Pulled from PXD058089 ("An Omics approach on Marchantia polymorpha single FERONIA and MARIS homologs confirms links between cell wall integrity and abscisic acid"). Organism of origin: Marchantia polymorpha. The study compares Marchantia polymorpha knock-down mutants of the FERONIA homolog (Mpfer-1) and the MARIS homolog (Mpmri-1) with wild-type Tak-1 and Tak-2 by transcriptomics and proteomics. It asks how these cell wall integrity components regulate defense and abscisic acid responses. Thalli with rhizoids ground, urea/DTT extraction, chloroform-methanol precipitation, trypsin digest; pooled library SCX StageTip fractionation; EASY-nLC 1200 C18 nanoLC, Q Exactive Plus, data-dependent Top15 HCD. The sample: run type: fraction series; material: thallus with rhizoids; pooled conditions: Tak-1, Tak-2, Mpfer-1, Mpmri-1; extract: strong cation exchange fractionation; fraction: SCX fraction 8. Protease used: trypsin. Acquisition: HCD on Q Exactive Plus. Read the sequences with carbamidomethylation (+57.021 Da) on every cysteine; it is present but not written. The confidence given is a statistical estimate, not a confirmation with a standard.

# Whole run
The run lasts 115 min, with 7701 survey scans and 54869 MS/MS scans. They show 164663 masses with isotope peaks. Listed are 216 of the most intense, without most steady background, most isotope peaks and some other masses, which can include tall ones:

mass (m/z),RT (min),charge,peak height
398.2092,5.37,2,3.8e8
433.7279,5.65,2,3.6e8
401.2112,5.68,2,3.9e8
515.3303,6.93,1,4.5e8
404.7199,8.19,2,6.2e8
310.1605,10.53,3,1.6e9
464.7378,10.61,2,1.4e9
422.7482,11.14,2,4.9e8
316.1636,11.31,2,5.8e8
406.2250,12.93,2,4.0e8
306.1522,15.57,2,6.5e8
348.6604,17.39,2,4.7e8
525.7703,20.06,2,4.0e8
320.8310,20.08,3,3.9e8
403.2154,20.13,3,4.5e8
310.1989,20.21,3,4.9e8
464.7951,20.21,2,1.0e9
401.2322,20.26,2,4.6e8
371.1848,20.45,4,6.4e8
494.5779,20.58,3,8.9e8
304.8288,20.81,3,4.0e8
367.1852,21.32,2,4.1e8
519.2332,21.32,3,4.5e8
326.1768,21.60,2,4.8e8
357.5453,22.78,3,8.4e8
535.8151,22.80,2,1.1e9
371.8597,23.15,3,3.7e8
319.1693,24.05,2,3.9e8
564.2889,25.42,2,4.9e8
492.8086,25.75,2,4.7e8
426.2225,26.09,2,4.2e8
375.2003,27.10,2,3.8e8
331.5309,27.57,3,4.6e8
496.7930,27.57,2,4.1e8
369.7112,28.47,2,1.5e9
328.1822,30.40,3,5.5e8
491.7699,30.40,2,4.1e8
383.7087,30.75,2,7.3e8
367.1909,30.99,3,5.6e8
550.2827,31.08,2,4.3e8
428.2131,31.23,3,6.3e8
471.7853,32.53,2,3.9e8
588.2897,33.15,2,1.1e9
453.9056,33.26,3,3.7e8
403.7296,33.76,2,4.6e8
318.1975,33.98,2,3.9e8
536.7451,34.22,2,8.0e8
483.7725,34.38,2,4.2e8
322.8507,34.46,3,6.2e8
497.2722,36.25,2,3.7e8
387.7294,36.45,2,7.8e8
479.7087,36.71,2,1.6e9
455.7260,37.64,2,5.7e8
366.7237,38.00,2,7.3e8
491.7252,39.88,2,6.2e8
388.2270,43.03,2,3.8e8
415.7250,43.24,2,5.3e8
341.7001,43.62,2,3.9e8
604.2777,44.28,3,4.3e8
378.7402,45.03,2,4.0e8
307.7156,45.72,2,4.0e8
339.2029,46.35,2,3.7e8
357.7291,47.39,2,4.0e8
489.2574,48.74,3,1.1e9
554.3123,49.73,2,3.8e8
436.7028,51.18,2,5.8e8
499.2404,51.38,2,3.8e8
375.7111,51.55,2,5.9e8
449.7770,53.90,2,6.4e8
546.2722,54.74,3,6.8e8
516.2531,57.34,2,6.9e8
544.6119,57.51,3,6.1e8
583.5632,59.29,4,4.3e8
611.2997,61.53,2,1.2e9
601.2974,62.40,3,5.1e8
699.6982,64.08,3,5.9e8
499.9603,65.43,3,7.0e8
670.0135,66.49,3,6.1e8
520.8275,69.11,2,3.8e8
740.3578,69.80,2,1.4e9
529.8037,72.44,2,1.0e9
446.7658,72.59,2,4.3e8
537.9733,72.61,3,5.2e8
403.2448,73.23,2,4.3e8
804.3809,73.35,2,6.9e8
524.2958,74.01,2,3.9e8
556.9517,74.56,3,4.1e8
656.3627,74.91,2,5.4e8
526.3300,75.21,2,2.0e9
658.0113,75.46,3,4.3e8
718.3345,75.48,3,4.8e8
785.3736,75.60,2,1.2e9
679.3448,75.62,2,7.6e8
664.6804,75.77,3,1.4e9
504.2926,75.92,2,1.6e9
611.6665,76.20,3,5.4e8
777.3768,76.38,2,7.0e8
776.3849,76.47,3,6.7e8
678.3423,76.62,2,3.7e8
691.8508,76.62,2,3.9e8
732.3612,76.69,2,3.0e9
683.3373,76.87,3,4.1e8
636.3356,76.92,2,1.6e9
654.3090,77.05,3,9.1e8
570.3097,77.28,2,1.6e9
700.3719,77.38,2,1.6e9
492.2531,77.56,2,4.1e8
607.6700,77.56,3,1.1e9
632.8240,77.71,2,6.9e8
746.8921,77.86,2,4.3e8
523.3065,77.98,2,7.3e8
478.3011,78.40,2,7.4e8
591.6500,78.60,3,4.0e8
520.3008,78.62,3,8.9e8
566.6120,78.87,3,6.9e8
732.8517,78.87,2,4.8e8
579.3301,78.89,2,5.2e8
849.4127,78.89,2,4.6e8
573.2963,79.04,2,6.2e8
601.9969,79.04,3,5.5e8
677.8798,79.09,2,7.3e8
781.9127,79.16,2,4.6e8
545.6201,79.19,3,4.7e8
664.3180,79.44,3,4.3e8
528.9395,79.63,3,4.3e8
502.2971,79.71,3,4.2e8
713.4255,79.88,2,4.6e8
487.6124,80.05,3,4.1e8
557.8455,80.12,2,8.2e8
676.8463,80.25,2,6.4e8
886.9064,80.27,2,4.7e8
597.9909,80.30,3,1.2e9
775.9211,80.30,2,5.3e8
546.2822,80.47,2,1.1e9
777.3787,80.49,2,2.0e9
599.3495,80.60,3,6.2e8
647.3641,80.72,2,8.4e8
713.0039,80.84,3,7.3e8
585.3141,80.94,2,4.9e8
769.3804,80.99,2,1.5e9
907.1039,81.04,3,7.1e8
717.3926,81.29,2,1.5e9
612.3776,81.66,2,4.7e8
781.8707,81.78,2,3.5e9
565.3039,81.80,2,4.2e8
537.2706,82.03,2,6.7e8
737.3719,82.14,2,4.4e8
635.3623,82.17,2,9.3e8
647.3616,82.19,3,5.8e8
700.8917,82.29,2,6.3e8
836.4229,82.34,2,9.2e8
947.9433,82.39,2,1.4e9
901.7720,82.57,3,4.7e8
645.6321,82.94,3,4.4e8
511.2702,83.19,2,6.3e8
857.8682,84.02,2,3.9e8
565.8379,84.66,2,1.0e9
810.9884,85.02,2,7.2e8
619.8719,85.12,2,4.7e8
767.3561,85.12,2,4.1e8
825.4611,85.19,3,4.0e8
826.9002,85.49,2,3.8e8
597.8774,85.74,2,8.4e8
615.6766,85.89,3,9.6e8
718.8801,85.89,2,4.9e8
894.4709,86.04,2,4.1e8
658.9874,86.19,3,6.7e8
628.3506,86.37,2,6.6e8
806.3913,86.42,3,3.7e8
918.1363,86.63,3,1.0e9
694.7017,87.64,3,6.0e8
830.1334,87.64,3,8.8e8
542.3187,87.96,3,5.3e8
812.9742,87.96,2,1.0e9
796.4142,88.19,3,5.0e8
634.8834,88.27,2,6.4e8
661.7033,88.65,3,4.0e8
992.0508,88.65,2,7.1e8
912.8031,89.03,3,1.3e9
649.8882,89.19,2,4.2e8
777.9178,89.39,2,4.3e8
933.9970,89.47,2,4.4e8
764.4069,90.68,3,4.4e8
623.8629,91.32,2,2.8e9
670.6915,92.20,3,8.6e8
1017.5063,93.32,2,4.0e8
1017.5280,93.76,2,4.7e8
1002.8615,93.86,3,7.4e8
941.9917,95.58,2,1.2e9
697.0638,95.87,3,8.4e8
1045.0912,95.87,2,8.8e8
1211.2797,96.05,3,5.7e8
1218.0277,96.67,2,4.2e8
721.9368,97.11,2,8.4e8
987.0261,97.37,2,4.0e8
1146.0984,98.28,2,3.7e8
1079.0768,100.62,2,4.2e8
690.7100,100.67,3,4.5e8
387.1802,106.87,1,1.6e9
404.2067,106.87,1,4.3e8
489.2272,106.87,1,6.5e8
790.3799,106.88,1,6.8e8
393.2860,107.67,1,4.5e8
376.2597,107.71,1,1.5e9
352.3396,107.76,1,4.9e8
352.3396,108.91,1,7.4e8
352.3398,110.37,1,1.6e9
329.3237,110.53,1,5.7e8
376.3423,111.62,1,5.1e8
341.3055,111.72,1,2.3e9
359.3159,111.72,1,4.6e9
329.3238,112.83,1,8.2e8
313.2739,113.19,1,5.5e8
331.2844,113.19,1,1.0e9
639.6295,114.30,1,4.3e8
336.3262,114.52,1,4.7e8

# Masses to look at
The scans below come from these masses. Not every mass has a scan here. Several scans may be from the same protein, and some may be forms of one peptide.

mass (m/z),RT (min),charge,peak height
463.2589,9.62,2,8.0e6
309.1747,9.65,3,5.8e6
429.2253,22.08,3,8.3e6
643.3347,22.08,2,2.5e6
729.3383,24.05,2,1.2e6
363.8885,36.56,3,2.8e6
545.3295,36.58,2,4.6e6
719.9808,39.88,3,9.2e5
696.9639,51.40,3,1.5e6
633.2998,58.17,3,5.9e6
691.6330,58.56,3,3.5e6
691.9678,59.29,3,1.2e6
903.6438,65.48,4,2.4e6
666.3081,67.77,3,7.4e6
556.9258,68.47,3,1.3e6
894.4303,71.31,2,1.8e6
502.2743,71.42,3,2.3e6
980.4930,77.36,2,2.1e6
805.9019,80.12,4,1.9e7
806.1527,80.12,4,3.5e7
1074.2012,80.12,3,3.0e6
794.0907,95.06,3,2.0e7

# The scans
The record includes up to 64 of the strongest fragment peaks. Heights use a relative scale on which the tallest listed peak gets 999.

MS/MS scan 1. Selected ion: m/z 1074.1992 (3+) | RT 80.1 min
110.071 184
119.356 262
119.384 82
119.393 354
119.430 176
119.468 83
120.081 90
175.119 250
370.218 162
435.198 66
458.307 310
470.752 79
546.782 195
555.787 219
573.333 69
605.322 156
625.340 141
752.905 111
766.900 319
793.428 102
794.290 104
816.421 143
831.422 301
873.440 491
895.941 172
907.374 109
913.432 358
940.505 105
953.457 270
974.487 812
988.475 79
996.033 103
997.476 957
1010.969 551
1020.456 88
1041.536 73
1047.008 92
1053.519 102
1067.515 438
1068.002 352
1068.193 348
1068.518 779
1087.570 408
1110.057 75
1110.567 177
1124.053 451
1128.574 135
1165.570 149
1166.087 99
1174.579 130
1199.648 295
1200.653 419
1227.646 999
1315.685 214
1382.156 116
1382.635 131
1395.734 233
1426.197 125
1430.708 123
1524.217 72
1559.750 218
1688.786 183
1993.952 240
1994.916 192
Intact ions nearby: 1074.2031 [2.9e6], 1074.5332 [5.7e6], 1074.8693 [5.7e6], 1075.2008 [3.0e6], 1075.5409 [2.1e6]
Ion assignments: y(1) = 175.119 | y(4) = 458.307 | y(5) = 573.333 | y(8) = 816.421 | y(9) = 873.440 | y(10) = 974.487 | y(11) = 1087.570 | y(12) = 1200.653 | y(13) = 1315.685 | y(14) = 1430.708 | y(15) = 1559.750 | y(16) = 1688.786 | y(17) 2+ = 913.432 | y(19) = 1993.952 | y(19) 2+ = 997.476 | y(20) 2+ = 1047.008 | y(28) 2+ = 1426.197 | b(3) = 370.218 | b(6) = 625.340 | b(8) = 793.428 | b(9) = 940.505 | b(9) 2+ = 470.752 | b(10) = 1041.536 | b(11) = 1128.574 | b(12) = 1227.646 | b(14) = 1395.734 | b(15) 2+ = 766.900 | b(16) 2+ = 831.422 | b(17) 2+ = 895.941 | b(18) 2+ = 953.457 | b(19) 2+ = 1010.969 | b(20) 2+ = 1067.515 | b(21) 2+ = 1124.053 | b(22) 2+ = 1174.579 | y(19)-H2O 2+ = 988.475 | b(11)-H2O = 1110.567 | b(11)-H2O 2+ = 555.787 | b(12)-H2O 2+ = 605.322 | b(22)-H2O 2+ = 1165.570 | a(12) = 1199.648 | prec-H2O 3+ = 1068.193 | prec-NH3 3+ = 1068.518 | internal PAHE = 435.198 | imm(H) = 110.071 | imm(F) = 120.081
Best candidate: VNRPSAPAFTSVPAHEEDDLLTGGGEDALVR
Confidence: confident
Protein: VHS domain-containing protein (AXG93_638s1330, A0A176W539)

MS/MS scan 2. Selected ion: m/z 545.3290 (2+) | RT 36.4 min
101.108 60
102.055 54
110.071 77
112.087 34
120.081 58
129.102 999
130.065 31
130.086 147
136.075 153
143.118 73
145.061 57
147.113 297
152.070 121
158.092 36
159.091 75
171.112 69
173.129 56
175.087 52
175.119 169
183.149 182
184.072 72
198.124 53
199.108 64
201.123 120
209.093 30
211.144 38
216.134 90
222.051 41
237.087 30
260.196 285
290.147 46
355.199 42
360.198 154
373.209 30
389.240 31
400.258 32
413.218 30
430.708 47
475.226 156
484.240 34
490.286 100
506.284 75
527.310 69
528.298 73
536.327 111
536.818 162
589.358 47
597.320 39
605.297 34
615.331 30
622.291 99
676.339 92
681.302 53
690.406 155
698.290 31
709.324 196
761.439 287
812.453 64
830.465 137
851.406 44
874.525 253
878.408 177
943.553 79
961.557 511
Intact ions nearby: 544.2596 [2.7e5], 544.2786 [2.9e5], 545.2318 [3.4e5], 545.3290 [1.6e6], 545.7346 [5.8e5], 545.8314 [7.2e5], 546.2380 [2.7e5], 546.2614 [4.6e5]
Ion assignments: y(1) = 147.113 | y(2) = 260.196 | y(3) = 389.240 | y(4) = 490.286 | y(5) = 589.358 | y(6) = 690.406 | y(7) = 761.439 | y(8) = 874.525 | y(9) = 961.557 | b(2) = 216.134 | b(4) = 400.258 | b(8) = 830.465 | b(9) = 943.553 | y(1)-H2O = 129.102 | y(1)-NH3 = 130.086 | b(2)-H2O = 198.124 | b(2)-NH3 = 199.108 | b(8)-H2O = 812.453 | a(1) = 101.108 | prec-H2O 2+ = 536.327 | prec-NH3 2+ = 536.818 | internal SI-CO = 173.129 | internal SI = 201.123 | internal SIAT = 373.209 | imm(E) = 102.055
Best candidate: KSIATVTELK
Confidence: confident
Protein: COP1-interacting protein 7 (AXG93_3544s1010, A0A176VPS5)

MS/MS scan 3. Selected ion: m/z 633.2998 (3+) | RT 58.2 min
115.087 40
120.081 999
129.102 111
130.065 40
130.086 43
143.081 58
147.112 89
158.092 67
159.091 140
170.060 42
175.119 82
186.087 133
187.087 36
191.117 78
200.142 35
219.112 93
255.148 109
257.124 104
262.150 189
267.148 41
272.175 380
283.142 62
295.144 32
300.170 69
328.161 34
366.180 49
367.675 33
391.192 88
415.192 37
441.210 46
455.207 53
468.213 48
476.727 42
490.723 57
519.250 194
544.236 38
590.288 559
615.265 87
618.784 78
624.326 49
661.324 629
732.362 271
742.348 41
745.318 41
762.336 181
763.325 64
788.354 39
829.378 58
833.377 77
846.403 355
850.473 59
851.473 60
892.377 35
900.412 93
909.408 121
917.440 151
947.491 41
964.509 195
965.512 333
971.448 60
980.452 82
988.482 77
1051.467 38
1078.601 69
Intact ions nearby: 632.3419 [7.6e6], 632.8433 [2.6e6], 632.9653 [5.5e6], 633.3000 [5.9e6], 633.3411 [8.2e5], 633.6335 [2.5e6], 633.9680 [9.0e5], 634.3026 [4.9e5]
Ion assignments: -
Best candidate: no reliable match
A peptide near this m/z would explain some peaks: GNKDEAFFAANAAAQESR/3 at m/z 632.97, with y(1) = 175.119 | y(2) = 262.150 | y(3) = 391.192 | b(4) = 415.192 | y(4) = 519.250 | b(5) = 544.236 | y(5) = 590.288 | y(6) = 661.324 | y(7) = 732.362 | b(7) = 762.336 | y(8) = 846.403 | b(8) = 909.408 | y(9) = 917.440 | b(9) = 980.452 | y(10) = 988.482

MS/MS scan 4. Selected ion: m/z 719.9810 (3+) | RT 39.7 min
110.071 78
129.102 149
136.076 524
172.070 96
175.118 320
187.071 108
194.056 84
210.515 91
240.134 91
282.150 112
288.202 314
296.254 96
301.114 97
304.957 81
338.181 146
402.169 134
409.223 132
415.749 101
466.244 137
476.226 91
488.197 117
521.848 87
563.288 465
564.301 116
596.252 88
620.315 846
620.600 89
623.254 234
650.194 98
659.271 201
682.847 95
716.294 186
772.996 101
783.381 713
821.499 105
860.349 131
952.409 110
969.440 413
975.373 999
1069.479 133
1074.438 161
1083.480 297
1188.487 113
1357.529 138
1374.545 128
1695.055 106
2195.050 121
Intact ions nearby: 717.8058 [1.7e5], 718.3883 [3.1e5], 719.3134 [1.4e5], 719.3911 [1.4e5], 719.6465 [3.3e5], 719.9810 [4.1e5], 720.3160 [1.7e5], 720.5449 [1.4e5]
Ion assignments: y(1) = 175.118 | y(2) = 338.181 | y(3) = 409.223 | y(4) = 466.244 | y(5) = 563.288 | y(5) 2+ = 282.150 | y(6) = 620.315 | y(7) = 783.381 | y(9) = 969.440 | y(10) = 1083.480 | b(6) = 659.271 | b(7) = 716.294 | b(8) 2+ = 402.169 | b(9) = 860.349 | b(10) = 975.373 | b(10) 2+ = 488.197 | b(11) = 1074.438 | b(12) = 1188.487 | b(13) 2+ = 623.254 | b(14) = 1374.545 | y(9)-NH3 = 952.409 | y(9)-H2O 2+ = 476.226 | b(14)-NH3 = 1357.529 | internal NG = 172.070 | internal GE = 187.071 | internal NGE = 301.114 | imm(Y) = 136.076
Best candidate: RGSQDDGSGDVNGEYGPGAYR with an M+1 precursor
Confidence: confident
Protein: COP1-interacting protein 7 (AXG93_3544s1010, A0A176VPS5)

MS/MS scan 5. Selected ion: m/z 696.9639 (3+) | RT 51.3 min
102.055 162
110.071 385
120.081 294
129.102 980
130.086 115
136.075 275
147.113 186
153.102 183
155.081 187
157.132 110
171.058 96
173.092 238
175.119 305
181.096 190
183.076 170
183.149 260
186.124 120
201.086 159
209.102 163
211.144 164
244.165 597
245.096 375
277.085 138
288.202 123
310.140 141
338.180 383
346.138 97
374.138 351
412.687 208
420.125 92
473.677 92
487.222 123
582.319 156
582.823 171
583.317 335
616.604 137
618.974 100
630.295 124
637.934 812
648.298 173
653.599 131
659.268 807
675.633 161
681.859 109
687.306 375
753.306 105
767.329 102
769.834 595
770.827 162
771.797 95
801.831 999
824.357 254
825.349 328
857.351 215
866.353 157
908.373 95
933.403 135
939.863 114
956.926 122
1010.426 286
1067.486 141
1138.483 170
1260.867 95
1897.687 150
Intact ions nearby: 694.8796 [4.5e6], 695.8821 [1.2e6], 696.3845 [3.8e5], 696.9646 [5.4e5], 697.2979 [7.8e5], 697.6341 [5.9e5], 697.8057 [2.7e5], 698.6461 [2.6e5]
Ion assignments: y(1) = 175.119 | y(2) = 338.180 | y(4) = 630.295 | y(5) = 687.306 | y(6) = 824.357 | y(6) 2+ = 412.687 | y(8) = 1010.426 | y(9) = 1138.483 | y(12) 2+ = 753.306 | y(13) 2+ = 801.831 | y(14) 2+ = 866.353 | y(15) 2+ = 939.863 | y(16) 3+ = 659.268 | b(2) = 211.144 | b(4) = 487.222 | y(13)-CH4SO 2+ = 769.834 | y(14)-H2O 2+ = 857.351 | a(2) = 183.149 | prec-CH4SO 3+ = 675.633 | internal PM(ox)E = 374.138 | imm(E) = 102.055 | imm(H) = 110.071 | imm(Y) = 136.075
Best candidate: LPM(ox)EPGM(ox)YQGEHGYEYR
Confidence: confident
Protein: COP1-interacting protein 7 (AXG93_3544s1010, A0A176VPS5)

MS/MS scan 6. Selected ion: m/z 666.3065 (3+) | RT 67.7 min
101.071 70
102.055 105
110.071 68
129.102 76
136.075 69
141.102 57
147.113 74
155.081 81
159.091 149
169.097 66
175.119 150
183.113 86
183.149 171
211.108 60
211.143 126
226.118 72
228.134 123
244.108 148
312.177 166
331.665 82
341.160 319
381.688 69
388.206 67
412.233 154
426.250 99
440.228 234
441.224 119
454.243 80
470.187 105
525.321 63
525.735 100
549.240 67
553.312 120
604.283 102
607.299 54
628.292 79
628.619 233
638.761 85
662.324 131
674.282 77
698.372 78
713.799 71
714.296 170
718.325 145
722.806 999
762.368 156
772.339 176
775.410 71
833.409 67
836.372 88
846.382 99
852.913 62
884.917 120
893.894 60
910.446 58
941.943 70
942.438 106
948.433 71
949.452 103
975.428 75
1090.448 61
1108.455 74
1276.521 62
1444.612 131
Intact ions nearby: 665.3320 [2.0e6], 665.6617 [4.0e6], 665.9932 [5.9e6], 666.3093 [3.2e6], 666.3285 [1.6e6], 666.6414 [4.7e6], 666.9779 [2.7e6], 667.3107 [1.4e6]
Ion assignments: y(1) = 175.119 | y(2) = 312.177 | y(3) = 441.224 | y(4) = 604.283 | y(5) = 718.325 | y(6) = 846.382 | y(7) = 975.428 | y(8) = 1090.448 | y(10) = 1276.521 | y(10) 2+ = 638.761 | y(11) 2+ = 674.282 | y(12) = 1444.612 | y(12) 2+ = 722.806 | y(13) 2+ = 772.339 | y(15) 2+ = 893.894 | b(2) = 211.143 | b(4) = 454.243 | b(5) = 553.312 | y(12)-H2O 2+ = 713.799 | y(12)-NH3 2+ = 714.296 | a(2) = 183.149 | a(4) = 426.250 | a(5) = 525.321 | internal PA-CO = 141.102 | internal PG = 155.081 | internal PA = 169.097 | internal PAG = 226.118 | internal GW = 244.108 | internal PGW = 341.160 | internal PGWV = 440.228 | internal PAGED = 470.187 | imm(Q) = 101.071 | imm(E) = 102.055 | imm(H) = 110.071 | imm(Y) = 136.075 | imm(W) = 159.091
Best candidate: LPGWVPAGEDEQNYEHR
Confidence: probable
Protein: COP1-interacting protein 7 (AXG93_3544s1010, A0A176VPS5)

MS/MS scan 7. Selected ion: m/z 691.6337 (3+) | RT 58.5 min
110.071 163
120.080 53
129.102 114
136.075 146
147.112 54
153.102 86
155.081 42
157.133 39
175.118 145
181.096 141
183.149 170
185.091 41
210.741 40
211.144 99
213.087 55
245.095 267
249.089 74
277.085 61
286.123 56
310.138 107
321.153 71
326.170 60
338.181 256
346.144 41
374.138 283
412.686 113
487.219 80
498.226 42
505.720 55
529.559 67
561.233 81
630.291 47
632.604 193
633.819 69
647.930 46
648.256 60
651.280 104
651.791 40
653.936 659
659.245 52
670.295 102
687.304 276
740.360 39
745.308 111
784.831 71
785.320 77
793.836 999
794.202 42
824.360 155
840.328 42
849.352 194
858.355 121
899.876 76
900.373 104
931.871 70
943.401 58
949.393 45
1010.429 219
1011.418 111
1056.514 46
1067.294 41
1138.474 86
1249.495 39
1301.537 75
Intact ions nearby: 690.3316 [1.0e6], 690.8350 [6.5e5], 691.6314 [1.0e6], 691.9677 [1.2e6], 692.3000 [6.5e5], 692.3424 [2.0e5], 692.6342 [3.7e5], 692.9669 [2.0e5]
Against scan 5, this peptide measures about 15.99 Da lighter. Shared peaks include scan 5's y(1), y(2), y(4), y(5), y(6), y(6) 2+, y(8) and y(9). Shifted by that mass, divided by the ion's charge: that scan's y(12) 2+ to 745.308, y(13) 2+ to 793.836, y(14) 2+ to 858.355, y(15) 2+ to 931.871, y(16) 3+ to 653.936.
Ion assignments: y(1) = 175.118 | y(2) = 338.181 | y(4) = 630.291 | y(5) = 687.304 | y(6) = 824.360 | y(6) 2+ = 412.686 | y(8) = 1010.429 | y(8) 2+ = 505.720 | y(9) = 1138.474 | y(10) = 1301.537 | y(10) 2+ = 651.280 | y(12) 2+ = 745.308 | y(13) 2+ = 793.836 | y(14) 2+ = 858.355 | y(15) 2+ = 931.871 | y(16) 3+ = 653.936 | b(2) = 211.144 | b(4) = 487.219 | y(2)-NH3 = 321.153 | y(9)-NH3 2+ = 561.233 | y(13)-H2O 2+ = 784.831 | y(13)-NH3 2+ = 785.320 | y(14)-H2O 2+ = 849.352 | y(15)-CH4SO 2+ = 899.876 | a(2) = 183.149 | prec-CH4SO 3+ = 670.295 | internal PG = 155.081 | internal PM(ox) = 245.095 | internal M(ox)E-CO = 249.089 | internal M(ox)E = 277.085 | internal PGM = 286.123 | internal PM(ox)E = 374.138 | internal PM(ox)EPGM = 659.245 | imm(H) = 110.071 | imm(Y) = 136.075 | y(15)-CH4SO 2+ isotope = 900.373
Best candidate: LPM(ox)EPGMYQGEHGYEYR
Confidence: confident
Protein: COP1-interacting protein 7 (AXG93_3544s1010, A0A176VPS5)

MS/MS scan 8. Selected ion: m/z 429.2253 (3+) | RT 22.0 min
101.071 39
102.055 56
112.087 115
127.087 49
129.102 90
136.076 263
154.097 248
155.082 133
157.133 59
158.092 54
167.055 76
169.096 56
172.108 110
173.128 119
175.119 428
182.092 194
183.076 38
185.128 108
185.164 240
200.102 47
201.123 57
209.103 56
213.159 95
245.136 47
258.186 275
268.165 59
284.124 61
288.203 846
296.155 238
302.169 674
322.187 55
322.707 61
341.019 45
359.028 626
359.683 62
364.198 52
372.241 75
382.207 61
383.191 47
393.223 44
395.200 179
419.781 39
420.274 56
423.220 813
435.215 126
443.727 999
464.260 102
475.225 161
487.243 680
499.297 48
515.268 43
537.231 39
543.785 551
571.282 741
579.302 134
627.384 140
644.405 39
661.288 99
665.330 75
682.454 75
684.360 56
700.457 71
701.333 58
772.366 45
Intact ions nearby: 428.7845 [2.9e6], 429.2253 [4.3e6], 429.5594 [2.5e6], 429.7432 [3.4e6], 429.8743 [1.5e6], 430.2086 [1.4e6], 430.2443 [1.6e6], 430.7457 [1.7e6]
Ion assignments: y(1) = 175.119 | y(5) 2+ = 302.169 | y(6) 2+ = 359.683 | y(7) 2+ = 395.200 | y(8) 2+ = 443.727 | y(9) 2+ = 487.243 | y(10) 2+ = 543.785 | y(11) 2+ = 579.302 | b(2) = 200.102 | y(1)-NH3 = 158.092 | y(4)-NH3 = 515.268 | y(6)-NH3 = 701.333 | y(7)-NH3 = 772.366 | y(8)-NH3 2+ = 435.215 | b(2)-H2O = 182.092 | b(2)-NH3 = 183.076 | b(4)-H2O = 382.207 | b(4)-NH3 = 383.191 | b(7)-H2O = 665.330 | a(1) = 101.071 | a(2) = 172.108 | prec-H2O 3+ = 423.220 | internal AL-CO = 157.133 | internal PA = 169.096 | internal LS-CO = 173.128 | internal AL = 185.128 | internal LS = 201.123 | internal PAD = 284.124 | imm(R-NH3) = 112.087
Best candidate: QALSPADASNRR
Confidence: confident
Protein: COP1-interacting protein 7 (AXG93_3544s1010, A0A176VPS5)
Further peaks fit a co-eluting peptide: AHIAAYGEGNER/3 at m/z 429.87, with b(2) = 209.103 | b(3) = 322.187 | b(4) = 393.223 | b(5) = 464.260 | y(4) = 475.225 | y(6) = 661.288

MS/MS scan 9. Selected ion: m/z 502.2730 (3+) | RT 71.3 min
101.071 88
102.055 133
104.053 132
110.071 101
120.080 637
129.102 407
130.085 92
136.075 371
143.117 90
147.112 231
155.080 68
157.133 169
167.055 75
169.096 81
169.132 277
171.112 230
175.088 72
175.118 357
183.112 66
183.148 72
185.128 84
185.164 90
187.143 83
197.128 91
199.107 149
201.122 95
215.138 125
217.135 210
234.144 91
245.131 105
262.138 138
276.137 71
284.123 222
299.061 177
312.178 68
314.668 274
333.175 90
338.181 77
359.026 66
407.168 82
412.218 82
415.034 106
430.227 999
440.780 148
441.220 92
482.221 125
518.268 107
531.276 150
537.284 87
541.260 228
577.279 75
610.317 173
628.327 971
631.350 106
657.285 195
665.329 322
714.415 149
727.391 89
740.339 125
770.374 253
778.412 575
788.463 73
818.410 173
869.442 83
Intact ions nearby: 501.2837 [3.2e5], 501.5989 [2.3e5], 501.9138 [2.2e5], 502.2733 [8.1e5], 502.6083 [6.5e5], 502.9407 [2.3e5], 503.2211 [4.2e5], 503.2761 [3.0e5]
Ion assignments: y(1) = 147.112 | y(2) = 262.138 | y(3) = 333.175 | y(4) = 430.227 | y(5) = 531.276 | y(6) = 628.327 | y(6) 2+ = 314.668 | y(7) = 727.391 | b(2) = 276.137 | b(5) = 665.329 | b(6) = 778.412 | y(1)-H2O = 129.102 | y(1)-NH3 = 130.085 | y(4)-H2O = 412.218 | y(6)-H2O = 610.317 | b(6)-CH4SO = 714.415 | internal PA = 169.096 | internal VP-CO = 169.132 | internal PT-CO = 171.112 | internal VP = 197.128 | internal PT = 199.107 | internal PAD = 284.123 | internal PTPAD = 482.221 | imm(E) = 102.055 | imm(M) = 104.053 | imm(F) = 120.080
Best candidate: M(ox)KELFLVPTPADK
Confidence: confident
Protein: VHS domain-containing protein (AXG93_638s1330, A0A176W539)

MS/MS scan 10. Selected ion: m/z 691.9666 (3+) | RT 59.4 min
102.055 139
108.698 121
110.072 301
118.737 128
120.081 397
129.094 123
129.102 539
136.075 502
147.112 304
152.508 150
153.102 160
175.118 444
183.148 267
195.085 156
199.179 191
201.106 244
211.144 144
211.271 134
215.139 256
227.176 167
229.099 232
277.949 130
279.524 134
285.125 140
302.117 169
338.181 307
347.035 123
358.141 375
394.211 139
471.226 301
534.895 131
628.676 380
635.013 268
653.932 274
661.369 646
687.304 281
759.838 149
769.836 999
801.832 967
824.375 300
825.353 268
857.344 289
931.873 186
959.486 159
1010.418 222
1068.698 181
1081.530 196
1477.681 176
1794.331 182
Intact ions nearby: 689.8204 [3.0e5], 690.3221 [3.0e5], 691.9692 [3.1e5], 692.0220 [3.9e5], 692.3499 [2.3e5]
Ion assignments: y(1) = 175.118 | y(2) = 338.181 | y(5) = 687.304 | y(6) = 824.375 | y(8) = 1010.418 | y(13) 2+ = 801.832 | y(15) 2+ = 931.873 | y(16) 3+ = 653.932 | b(2) = 211.144 | b(4) = 471.226 | y(13)-CH4SO 2+ = 769.836 | y(14)-H2O 2+ = 857.344 | a(2) = 183.148 | internal PGM(ox) = 302.117 | internal PME = 358.141 | imm(E) = 102.055 | imm(H) = 110.072 | imm(Y) = 136.075
Best candidate: LPMEPGM(ox)YQGEHGYEYR with an M+1 precursor
Confidence: likely
Alternative assignments: LPMEP(ox)GMYQGEHGYEYR with an M+1 precursor [unlikely]
Positional isomers that this scan does not fully resolve.
Protein: COP1-interacting protein 7 (AXG93_3544s1010, A0A176VPS5)

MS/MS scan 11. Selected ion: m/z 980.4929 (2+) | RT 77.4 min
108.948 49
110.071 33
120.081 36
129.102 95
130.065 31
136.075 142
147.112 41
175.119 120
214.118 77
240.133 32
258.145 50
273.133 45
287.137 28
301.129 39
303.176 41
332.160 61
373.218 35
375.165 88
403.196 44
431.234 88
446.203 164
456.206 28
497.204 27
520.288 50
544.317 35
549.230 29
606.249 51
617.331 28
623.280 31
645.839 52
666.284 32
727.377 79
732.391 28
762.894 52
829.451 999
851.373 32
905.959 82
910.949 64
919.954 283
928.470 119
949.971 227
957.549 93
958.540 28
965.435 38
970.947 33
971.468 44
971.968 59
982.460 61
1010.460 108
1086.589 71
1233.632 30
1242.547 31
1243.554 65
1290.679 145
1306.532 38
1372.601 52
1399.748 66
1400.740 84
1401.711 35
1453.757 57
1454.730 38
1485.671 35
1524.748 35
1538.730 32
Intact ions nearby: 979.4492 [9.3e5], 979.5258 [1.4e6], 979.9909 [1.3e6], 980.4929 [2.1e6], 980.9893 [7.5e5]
Ion assignments: -
Best candidate: no peptide assigned

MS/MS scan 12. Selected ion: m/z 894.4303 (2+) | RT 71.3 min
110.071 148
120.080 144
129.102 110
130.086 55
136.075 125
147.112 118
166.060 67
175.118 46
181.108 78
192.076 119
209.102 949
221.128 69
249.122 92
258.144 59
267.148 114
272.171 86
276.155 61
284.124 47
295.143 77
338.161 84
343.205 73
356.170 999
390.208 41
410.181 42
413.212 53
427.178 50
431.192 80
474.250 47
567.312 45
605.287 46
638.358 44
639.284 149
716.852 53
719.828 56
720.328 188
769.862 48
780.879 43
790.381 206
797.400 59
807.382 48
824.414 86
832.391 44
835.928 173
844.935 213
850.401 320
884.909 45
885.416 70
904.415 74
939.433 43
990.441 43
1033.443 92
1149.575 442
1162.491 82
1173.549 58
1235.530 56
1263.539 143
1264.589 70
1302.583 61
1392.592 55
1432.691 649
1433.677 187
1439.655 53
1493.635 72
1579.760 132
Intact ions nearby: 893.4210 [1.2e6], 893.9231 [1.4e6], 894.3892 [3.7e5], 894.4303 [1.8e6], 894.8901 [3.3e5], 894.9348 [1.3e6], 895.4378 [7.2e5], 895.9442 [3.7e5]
Ion assignments: y(1) = 147.112 | y(5) = 567.312 | y(7) = 824.414 | y(8) = 939.433 | y(10) = 1149.575 | y(11) = 1264.589 | y(13) = 1432.691 | y(13) 2+ = 716.852 | y(14) = 1579.760 | y(14) 2+ = 790.381 | b(2) = 209.102 | b(3) = 356.170 | b(6) = 639.284 | y(1)-H2O = 129.102 | y(1)-NH3 = 130.086 | y(7)-NH3 = 807.382 | y(15)-NH3 2+ = 850.401 | b(3)-H2O = 338.161 | a(2) = 181.108 | prec-H2O 2+ = 885.416 | internal PAD = 284.124 | internal FPAD = 431.192 | imm(H) = 110.071 | imm(F) = 120.080 | imm(Y) = 136.075
Best candidate: AHFPADPLDQEGTYVK
Confidence: confident
Protein: COP1-interacting protein 7 (AXG93_3544s1010, A0A176VPS5)
Further peaks fit a co-eluting peptide: FFTETEENNAMMAPR/2 at m/z 894.39, with y(1) = 175.118 | y(2) = 272.171 | b(2) = 295.143 | y(3) = 343.205 | y(4) = 474.250 | y(5) = 605.287 | y(8) = 904.415 | y(10) = 1162.491 | y(11) = 1263.539 | y(13) = 1493.635

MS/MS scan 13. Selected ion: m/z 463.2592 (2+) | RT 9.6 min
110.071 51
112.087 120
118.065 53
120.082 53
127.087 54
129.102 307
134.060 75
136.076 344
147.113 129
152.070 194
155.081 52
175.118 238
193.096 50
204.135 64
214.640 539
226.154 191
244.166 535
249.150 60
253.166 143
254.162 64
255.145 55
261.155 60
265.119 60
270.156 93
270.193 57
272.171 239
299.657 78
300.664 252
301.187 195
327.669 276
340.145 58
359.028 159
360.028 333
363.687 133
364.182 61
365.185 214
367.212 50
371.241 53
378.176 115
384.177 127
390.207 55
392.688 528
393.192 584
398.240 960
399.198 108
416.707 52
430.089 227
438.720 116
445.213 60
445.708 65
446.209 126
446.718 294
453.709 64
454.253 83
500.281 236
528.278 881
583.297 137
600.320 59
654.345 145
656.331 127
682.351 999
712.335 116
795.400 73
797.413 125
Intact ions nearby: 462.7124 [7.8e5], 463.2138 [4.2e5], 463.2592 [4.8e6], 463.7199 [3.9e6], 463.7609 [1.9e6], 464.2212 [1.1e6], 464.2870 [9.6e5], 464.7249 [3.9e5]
Ion assignments: y(1) = 147.113 | y(2) = 244.166 | y(3) = 301.187 | y(4) = 398.240 | y(6) = 656.331 | b(2) = 270.193 | b(4) = 528.278 | b(6) = 682.351 | b(7) 2+ = 390.207 | y(1)-H2O = 129.102 | y(2)-H2O = 226.154 | y(7)-NH3 = 795.400 | b(2)-NH3 = 253.166 | a(3) = 371.241 | a(4) = 500.281 | prec-H2O 2+ = 454.253 | imm(R-NH3) = 112.087
Best candidate: LREEPGPK
Confidence: confident
Protein: COP1-interacting protein 7 (AXG93_3544s1010, A0A176VPS5)

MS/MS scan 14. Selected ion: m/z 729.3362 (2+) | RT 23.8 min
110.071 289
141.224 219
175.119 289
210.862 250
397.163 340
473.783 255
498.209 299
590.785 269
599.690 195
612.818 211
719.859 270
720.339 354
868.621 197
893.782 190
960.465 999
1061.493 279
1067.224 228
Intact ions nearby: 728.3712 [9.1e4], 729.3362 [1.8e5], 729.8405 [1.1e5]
Ion assignments: y(9) = 960.465 | y(10) = 1061.493 | b(3) = 397.163 | b(4) = 498.209 | y(11)-H2O 2+ = 590.785 | prec-H2O 2+ = 720.339 | imm(H) = 110.071
Best candidate: MQHTPLSTQGDDK
Confidence: possible
Protein: VHS domain-containing protein (AXG93_638s1330, A0A176W539), if the peptide is right

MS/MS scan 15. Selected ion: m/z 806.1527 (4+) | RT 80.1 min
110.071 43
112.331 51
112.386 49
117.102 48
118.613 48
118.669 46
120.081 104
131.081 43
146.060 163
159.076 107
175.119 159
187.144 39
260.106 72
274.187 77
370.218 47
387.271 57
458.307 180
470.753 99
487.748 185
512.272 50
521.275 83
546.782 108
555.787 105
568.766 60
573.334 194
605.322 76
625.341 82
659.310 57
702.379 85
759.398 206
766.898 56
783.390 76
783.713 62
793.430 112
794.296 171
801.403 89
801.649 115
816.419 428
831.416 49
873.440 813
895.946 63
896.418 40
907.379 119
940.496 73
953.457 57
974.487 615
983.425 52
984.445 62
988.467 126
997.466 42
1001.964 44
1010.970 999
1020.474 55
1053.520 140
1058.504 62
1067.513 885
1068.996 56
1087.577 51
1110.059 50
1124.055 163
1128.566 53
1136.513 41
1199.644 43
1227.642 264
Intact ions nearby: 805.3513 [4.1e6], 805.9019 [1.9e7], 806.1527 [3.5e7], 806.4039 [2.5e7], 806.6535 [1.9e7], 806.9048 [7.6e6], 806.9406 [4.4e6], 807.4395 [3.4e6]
Ion assignments: y(1) = 175.119 | y(2) = 274.187 | y(3) = 387.271 | y(4) = 458.307 | y(5) = 573.334 | y(6) = 702.379 | y(7) = 759.398 | y(8) = 816.419 | y(9) = 873.440 | y(10) = 974.487 | y(10) 2+ = 487.748 | y(11) = 1087.577 | y(19) 2+ = 997.466 | b(3) = 370.218 | b(6) = 625.341 | b(8) = 793.430 | b(9) = 940.496 | b(9) 2+ = 470.753 | b(10) 2+ = 521.275 | b(12) = 1227.642 | b(15) 2+ = 766.898 | b(16) 2+ = 831.416 | b(17) 2+ = 895.946 | b(18) 2+ = 953.457 | b(19) 2+ = 1010.970 | b(20) 2+ = 1067.513 | b(21) 2+ = 1124.055 | b(22) 3+ = 783.390 | y(19)-H2O 2+ = 988.467 | b(10)-H2O 2+ = 512.272 | b(11)-H2O 2+ = 555.787 | b(12)-H2O 2+ = 605.322 | b(19)-H2O 2+ = 1001.964 | b(20)-H2O 2+ = 1058.504 | a(12) = 1199.644 | prec-H2O 4+ = 801.403 | prec-NH3 4+ = 801.649 | internal SA-CO = 131.081 | internal SA = 159.076 | imm(H) = 110.071 | imm(F) = 120.081
Best candidate: VNRPSAPAFTSVPAHEEDDLLTGGGEDALVR with an M+1 precursor
Confidence: confident
Protein: VHS domain-containing protein (AXG93_638s1330, A0A176W539)

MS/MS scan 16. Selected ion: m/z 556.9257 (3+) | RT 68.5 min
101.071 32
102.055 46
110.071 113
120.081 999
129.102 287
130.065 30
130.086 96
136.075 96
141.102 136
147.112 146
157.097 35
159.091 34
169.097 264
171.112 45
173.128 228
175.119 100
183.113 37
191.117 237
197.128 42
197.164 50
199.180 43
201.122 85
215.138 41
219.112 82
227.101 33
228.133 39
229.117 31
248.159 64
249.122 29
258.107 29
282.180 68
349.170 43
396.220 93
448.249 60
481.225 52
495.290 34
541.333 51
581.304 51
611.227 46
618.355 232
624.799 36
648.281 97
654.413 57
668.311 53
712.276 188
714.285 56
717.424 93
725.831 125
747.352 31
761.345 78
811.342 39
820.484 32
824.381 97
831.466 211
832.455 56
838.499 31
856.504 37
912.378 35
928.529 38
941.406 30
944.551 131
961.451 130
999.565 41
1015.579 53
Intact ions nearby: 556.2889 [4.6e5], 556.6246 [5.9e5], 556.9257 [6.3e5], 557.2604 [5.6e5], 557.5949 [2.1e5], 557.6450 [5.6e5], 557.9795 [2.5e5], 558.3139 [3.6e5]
Ion assignments: y(1) = 147.112 | y(2) = 248.159 | y(4) = 581.304 | y(7) = 824.381 | y(8) = 961.451 | y(8) 2+ = 481.225 | y(11) 2+ = 624.799 | y(12) 2+ = 668.311 | y(13) 2+ = 725.831 | y(14) 2+ = 761.345 | b(2) = 219.112 | y(1)-H2O = 129.102 | y(1)-NH3 = 130.086 | a(2) = 191.117 | imm(H) = 110.071 | imm(F) = 120.081 | imm(W) = 159.091
Best candidate: FADSSTVHGADWFTK
Confidence: confident
Protein: COP1-interacting protein 7 (AXG93_3544s1010, A0A176VPS5)

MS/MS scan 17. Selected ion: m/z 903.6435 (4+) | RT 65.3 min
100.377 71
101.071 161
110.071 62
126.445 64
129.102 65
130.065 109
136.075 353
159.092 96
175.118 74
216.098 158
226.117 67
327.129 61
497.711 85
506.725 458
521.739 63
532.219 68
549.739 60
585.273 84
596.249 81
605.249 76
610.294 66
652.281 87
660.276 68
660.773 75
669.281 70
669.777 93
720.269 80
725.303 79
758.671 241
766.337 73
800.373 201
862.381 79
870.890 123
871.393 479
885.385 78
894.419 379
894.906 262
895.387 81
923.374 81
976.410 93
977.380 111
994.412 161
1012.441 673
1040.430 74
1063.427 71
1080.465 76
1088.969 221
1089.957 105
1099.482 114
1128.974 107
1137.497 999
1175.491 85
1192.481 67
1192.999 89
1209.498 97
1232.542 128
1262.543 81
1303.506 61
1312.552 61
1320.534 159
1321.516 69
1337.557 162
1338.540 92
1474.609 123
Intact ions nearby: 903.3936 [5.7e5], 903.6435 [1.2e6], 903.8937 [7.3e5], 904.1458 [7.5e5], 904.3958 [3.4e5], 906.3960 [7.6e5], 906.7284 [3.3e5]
Ion assignments: y(1) = 175.118 | y(5) = 585.273 | y(7) = 800.373 | y(9) = 1012.441 | y(9) 2+ = 506.725 | y(10) = 1175.491 | y(11) = 1232.542 | y(12) 2+ = 652.281 | y(14) = 1474.609 | y(17) 2+ = 976.410 | y(18) 2+ = 1040.430 | y(19) 2+ = 1088.969 | y(20) 2+ = 1137.497 | y(20) 3+ = 758.671 | b(8) = 923.374 | b(9) = 994.412 | b(9) 2+ = 497.711 | b(11) = 1209.498 | b(11) 2+ = 605.249 | b(12) = 1337.557 | b(12) 2+ = 669.281 | b(14) 2+ = 766.337 | y(19)-NH3 2+ = 1080.465 | y(20)-NH3 2+ = 1128.974 | y(21)-NH3 2+ = 1192.999 | b(7)-NH3 = 720.269 | b(9)-NH3 = 977.380 | b(10)-H2O = 1063.427 | b(10)-H2O 2+ = 532.219 | b(11)-NH3 = 1192.481 | b(11)-H2O 2+ = 596.249 | b(12)-NH3 = 1320.534 | b(12)-H2O 2+ = 660.276 | b(12)-NH3 2+ = 660.773 | a(1) = 101.071 | internal SQ = 216.098 | internal QP = 226.117 | internal PDN = 327.129 | imm(H) = 110.071 | imm(Y) = 136.075 | imm(W) = 159.092 | b(12) 2+ isotope = 669.777
Best candidate: QGDNHANWASQQPPQYWQGNAGYPDNTGHESR with an M+1 precursor
Confidence: probable
Protein: COP1-interacting protein 7 (AXG93_3544s1010, A0A176VPS5)

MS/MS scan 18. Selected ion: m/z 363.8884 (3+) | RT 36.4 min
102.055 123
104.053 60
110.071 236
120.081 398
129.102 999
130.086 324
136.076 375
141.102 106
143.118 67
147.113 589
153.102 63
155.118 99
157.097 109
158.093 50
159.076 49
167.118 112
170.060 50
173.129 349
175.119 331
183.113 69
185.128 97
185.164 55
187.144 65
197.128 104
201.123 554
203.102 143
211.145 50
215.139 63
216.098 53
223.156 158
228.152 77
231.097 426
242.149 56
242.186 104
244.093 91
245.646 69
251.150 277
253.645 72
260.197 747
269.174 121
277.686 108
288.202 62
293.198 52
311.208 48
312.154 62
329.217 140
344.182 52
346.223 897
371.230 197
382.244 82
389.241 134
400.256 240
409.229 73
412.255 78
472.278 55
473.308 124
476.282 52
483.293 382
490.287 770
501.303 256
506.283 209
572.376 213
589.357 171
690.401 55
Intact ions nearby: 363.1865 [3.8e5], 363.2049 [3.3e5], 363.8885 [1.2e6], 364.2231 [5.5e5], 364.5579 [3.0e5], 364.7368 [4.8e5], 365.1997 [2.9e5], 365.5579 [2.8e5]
The same neutral mass as scan 2, in a different charge state and at about the same time. Shared peaks include scan 2's b(4), y(1), y(2), y(3), y(4), y(5) and y(6).
Ion assignments: y(1) = 147.113 | y(2) = 260.197 | y(3) = 389.241 | y(4) = 490.287 | y(4) 2+ = 245.646 | y(5) = 589.357 | y(6) = 690.401 | b(3) = 329.217 | b(4) = 400.256 | b(5) = 501.303 | b(9) 2+ = 472.278 | y(1)-H2O = 129.102 | y(1)-NH3 = 130.086 | y(2)-H2O = 242.186 | y(3)-H2O = 371.230 | b(3)-H2O = 311.208 | b(4)-H2O = 382.244 | b(5)-H2O = 483.293 | b(5)-H2O 2+ = 242.149 | a(5) = 473.308 | internal TEL = 344.182 | imm(E) = 102.055
Best candidate: KSIATVTELK
Confidence: confident
Protein: COP1-interacting protein 7 (AXG93_3544s1010, A0A176VPS5)

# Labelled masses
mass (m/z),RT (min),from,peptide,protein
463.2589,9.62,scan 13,LREEPGPK,COP1-interacting protein 7 (A0A176VPS5)
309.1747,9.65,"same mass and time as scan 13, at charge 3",LREEPGPK,COP1-interacting protein 7 (A0A176VPS5)
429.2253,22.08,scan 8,QALSPADASNRR,COP1-interacting protein 7 (A0A176VPS5)
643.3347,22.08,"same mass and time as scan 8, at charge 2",QALSPADASNRR,COP1-interacting protein 7 (A0A176VPS5)
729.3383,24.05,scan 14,MQHTPLSTQGDDK (uncertain),"VHS domain-containing protein (A0A176W539), if the peptide is right"
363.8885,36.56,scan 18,KSIATVTELK,COP1-interacting protein 7 (A0A176VPS5)
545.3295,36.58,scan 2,KSIATVTELK,COP1-interacting protein 7 (A0A176VPS5)
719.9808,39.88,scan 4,RGSQDDGSGDVNGEYGPGAYR with an M+1 precursor,COP1-interacting protein 7 (A0A176VPS5)
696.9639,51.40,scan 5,LPM(ox)EPGM(ox)YQGEHGYEYR,COP1-interacting protein 7 (A0A176VPS5)
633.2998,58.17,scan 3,unassigned,-
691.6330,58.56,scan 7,LPM(ox)EPGMYQGEHGYEYR,COP1-interacting protein 7 (A0A176VPS5)
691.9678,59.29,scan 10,LPMEPGM(ox)YQGEHGYEYR with an M+1 precursor (site uncertain),COP1-interacting protein 7 (A0A176VPS5)
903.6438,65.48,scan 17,QGDNHANWASQQPPQYWQGNAGYPDNTGHESR with an M+1 precursor,COP1-interacting protein 7 (A0A176VPS5)
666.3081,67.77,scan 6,LPGWVPAGEDEQNYEHR,COP1-interacting protein 7 (A0A176VPS5)
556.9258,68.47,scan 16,FADSSTVHGADWFTK,COP1-interacting protein 7 (A0A176VPS5)
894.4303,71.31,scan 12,AHFPADPLDQEGTYVK,COP1-interacting protein 7 (A0A176VPS5)
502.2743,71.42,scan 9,M(ox)KELFLVPTPADK,VHS domain-containing protein (A0A176W539)
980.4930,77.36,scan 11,unassigned,-
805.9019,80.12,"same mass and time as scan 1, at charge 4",VNRPSAPAFTSVPAHEEDDLLTGGGEDALVR,VHS domain-containing protein (A0A176W539)
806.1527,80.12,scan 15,VNRPSAPAFTSVPAHEEDDLLTGGGEDALVR with an M+1 precursor,VHS domain-containing protein (A0A176W539)
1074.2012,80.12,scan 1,VNRPSAPAFTSVPAHEEDDLLTGGGEDALVR,VHS domain-containing protein (A0A176W539)
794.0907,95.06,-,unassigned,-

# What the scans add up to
- Scans 1, 9 and 15: 2 peptides of VHS domain-containing protein (AXG93_638s1330, A0A176W539). These scans cover residues 244-256 and 548-578 of its 614 residues. Scan 14 may belong here too.
- Scans 2, 4, 5, 6, 7, 8, 10, 12, 13, 16, 17 and 18: 9 peptides of COP1-interacting protein 7 (AXG93_3544s1010, A0A176VPS5). These scans cover residues 115-129, 370-390, 435-451, 486-502, 548-579, 703-714, 989-1004, 1173-1180 and 1432-1441 of its 1965 residues.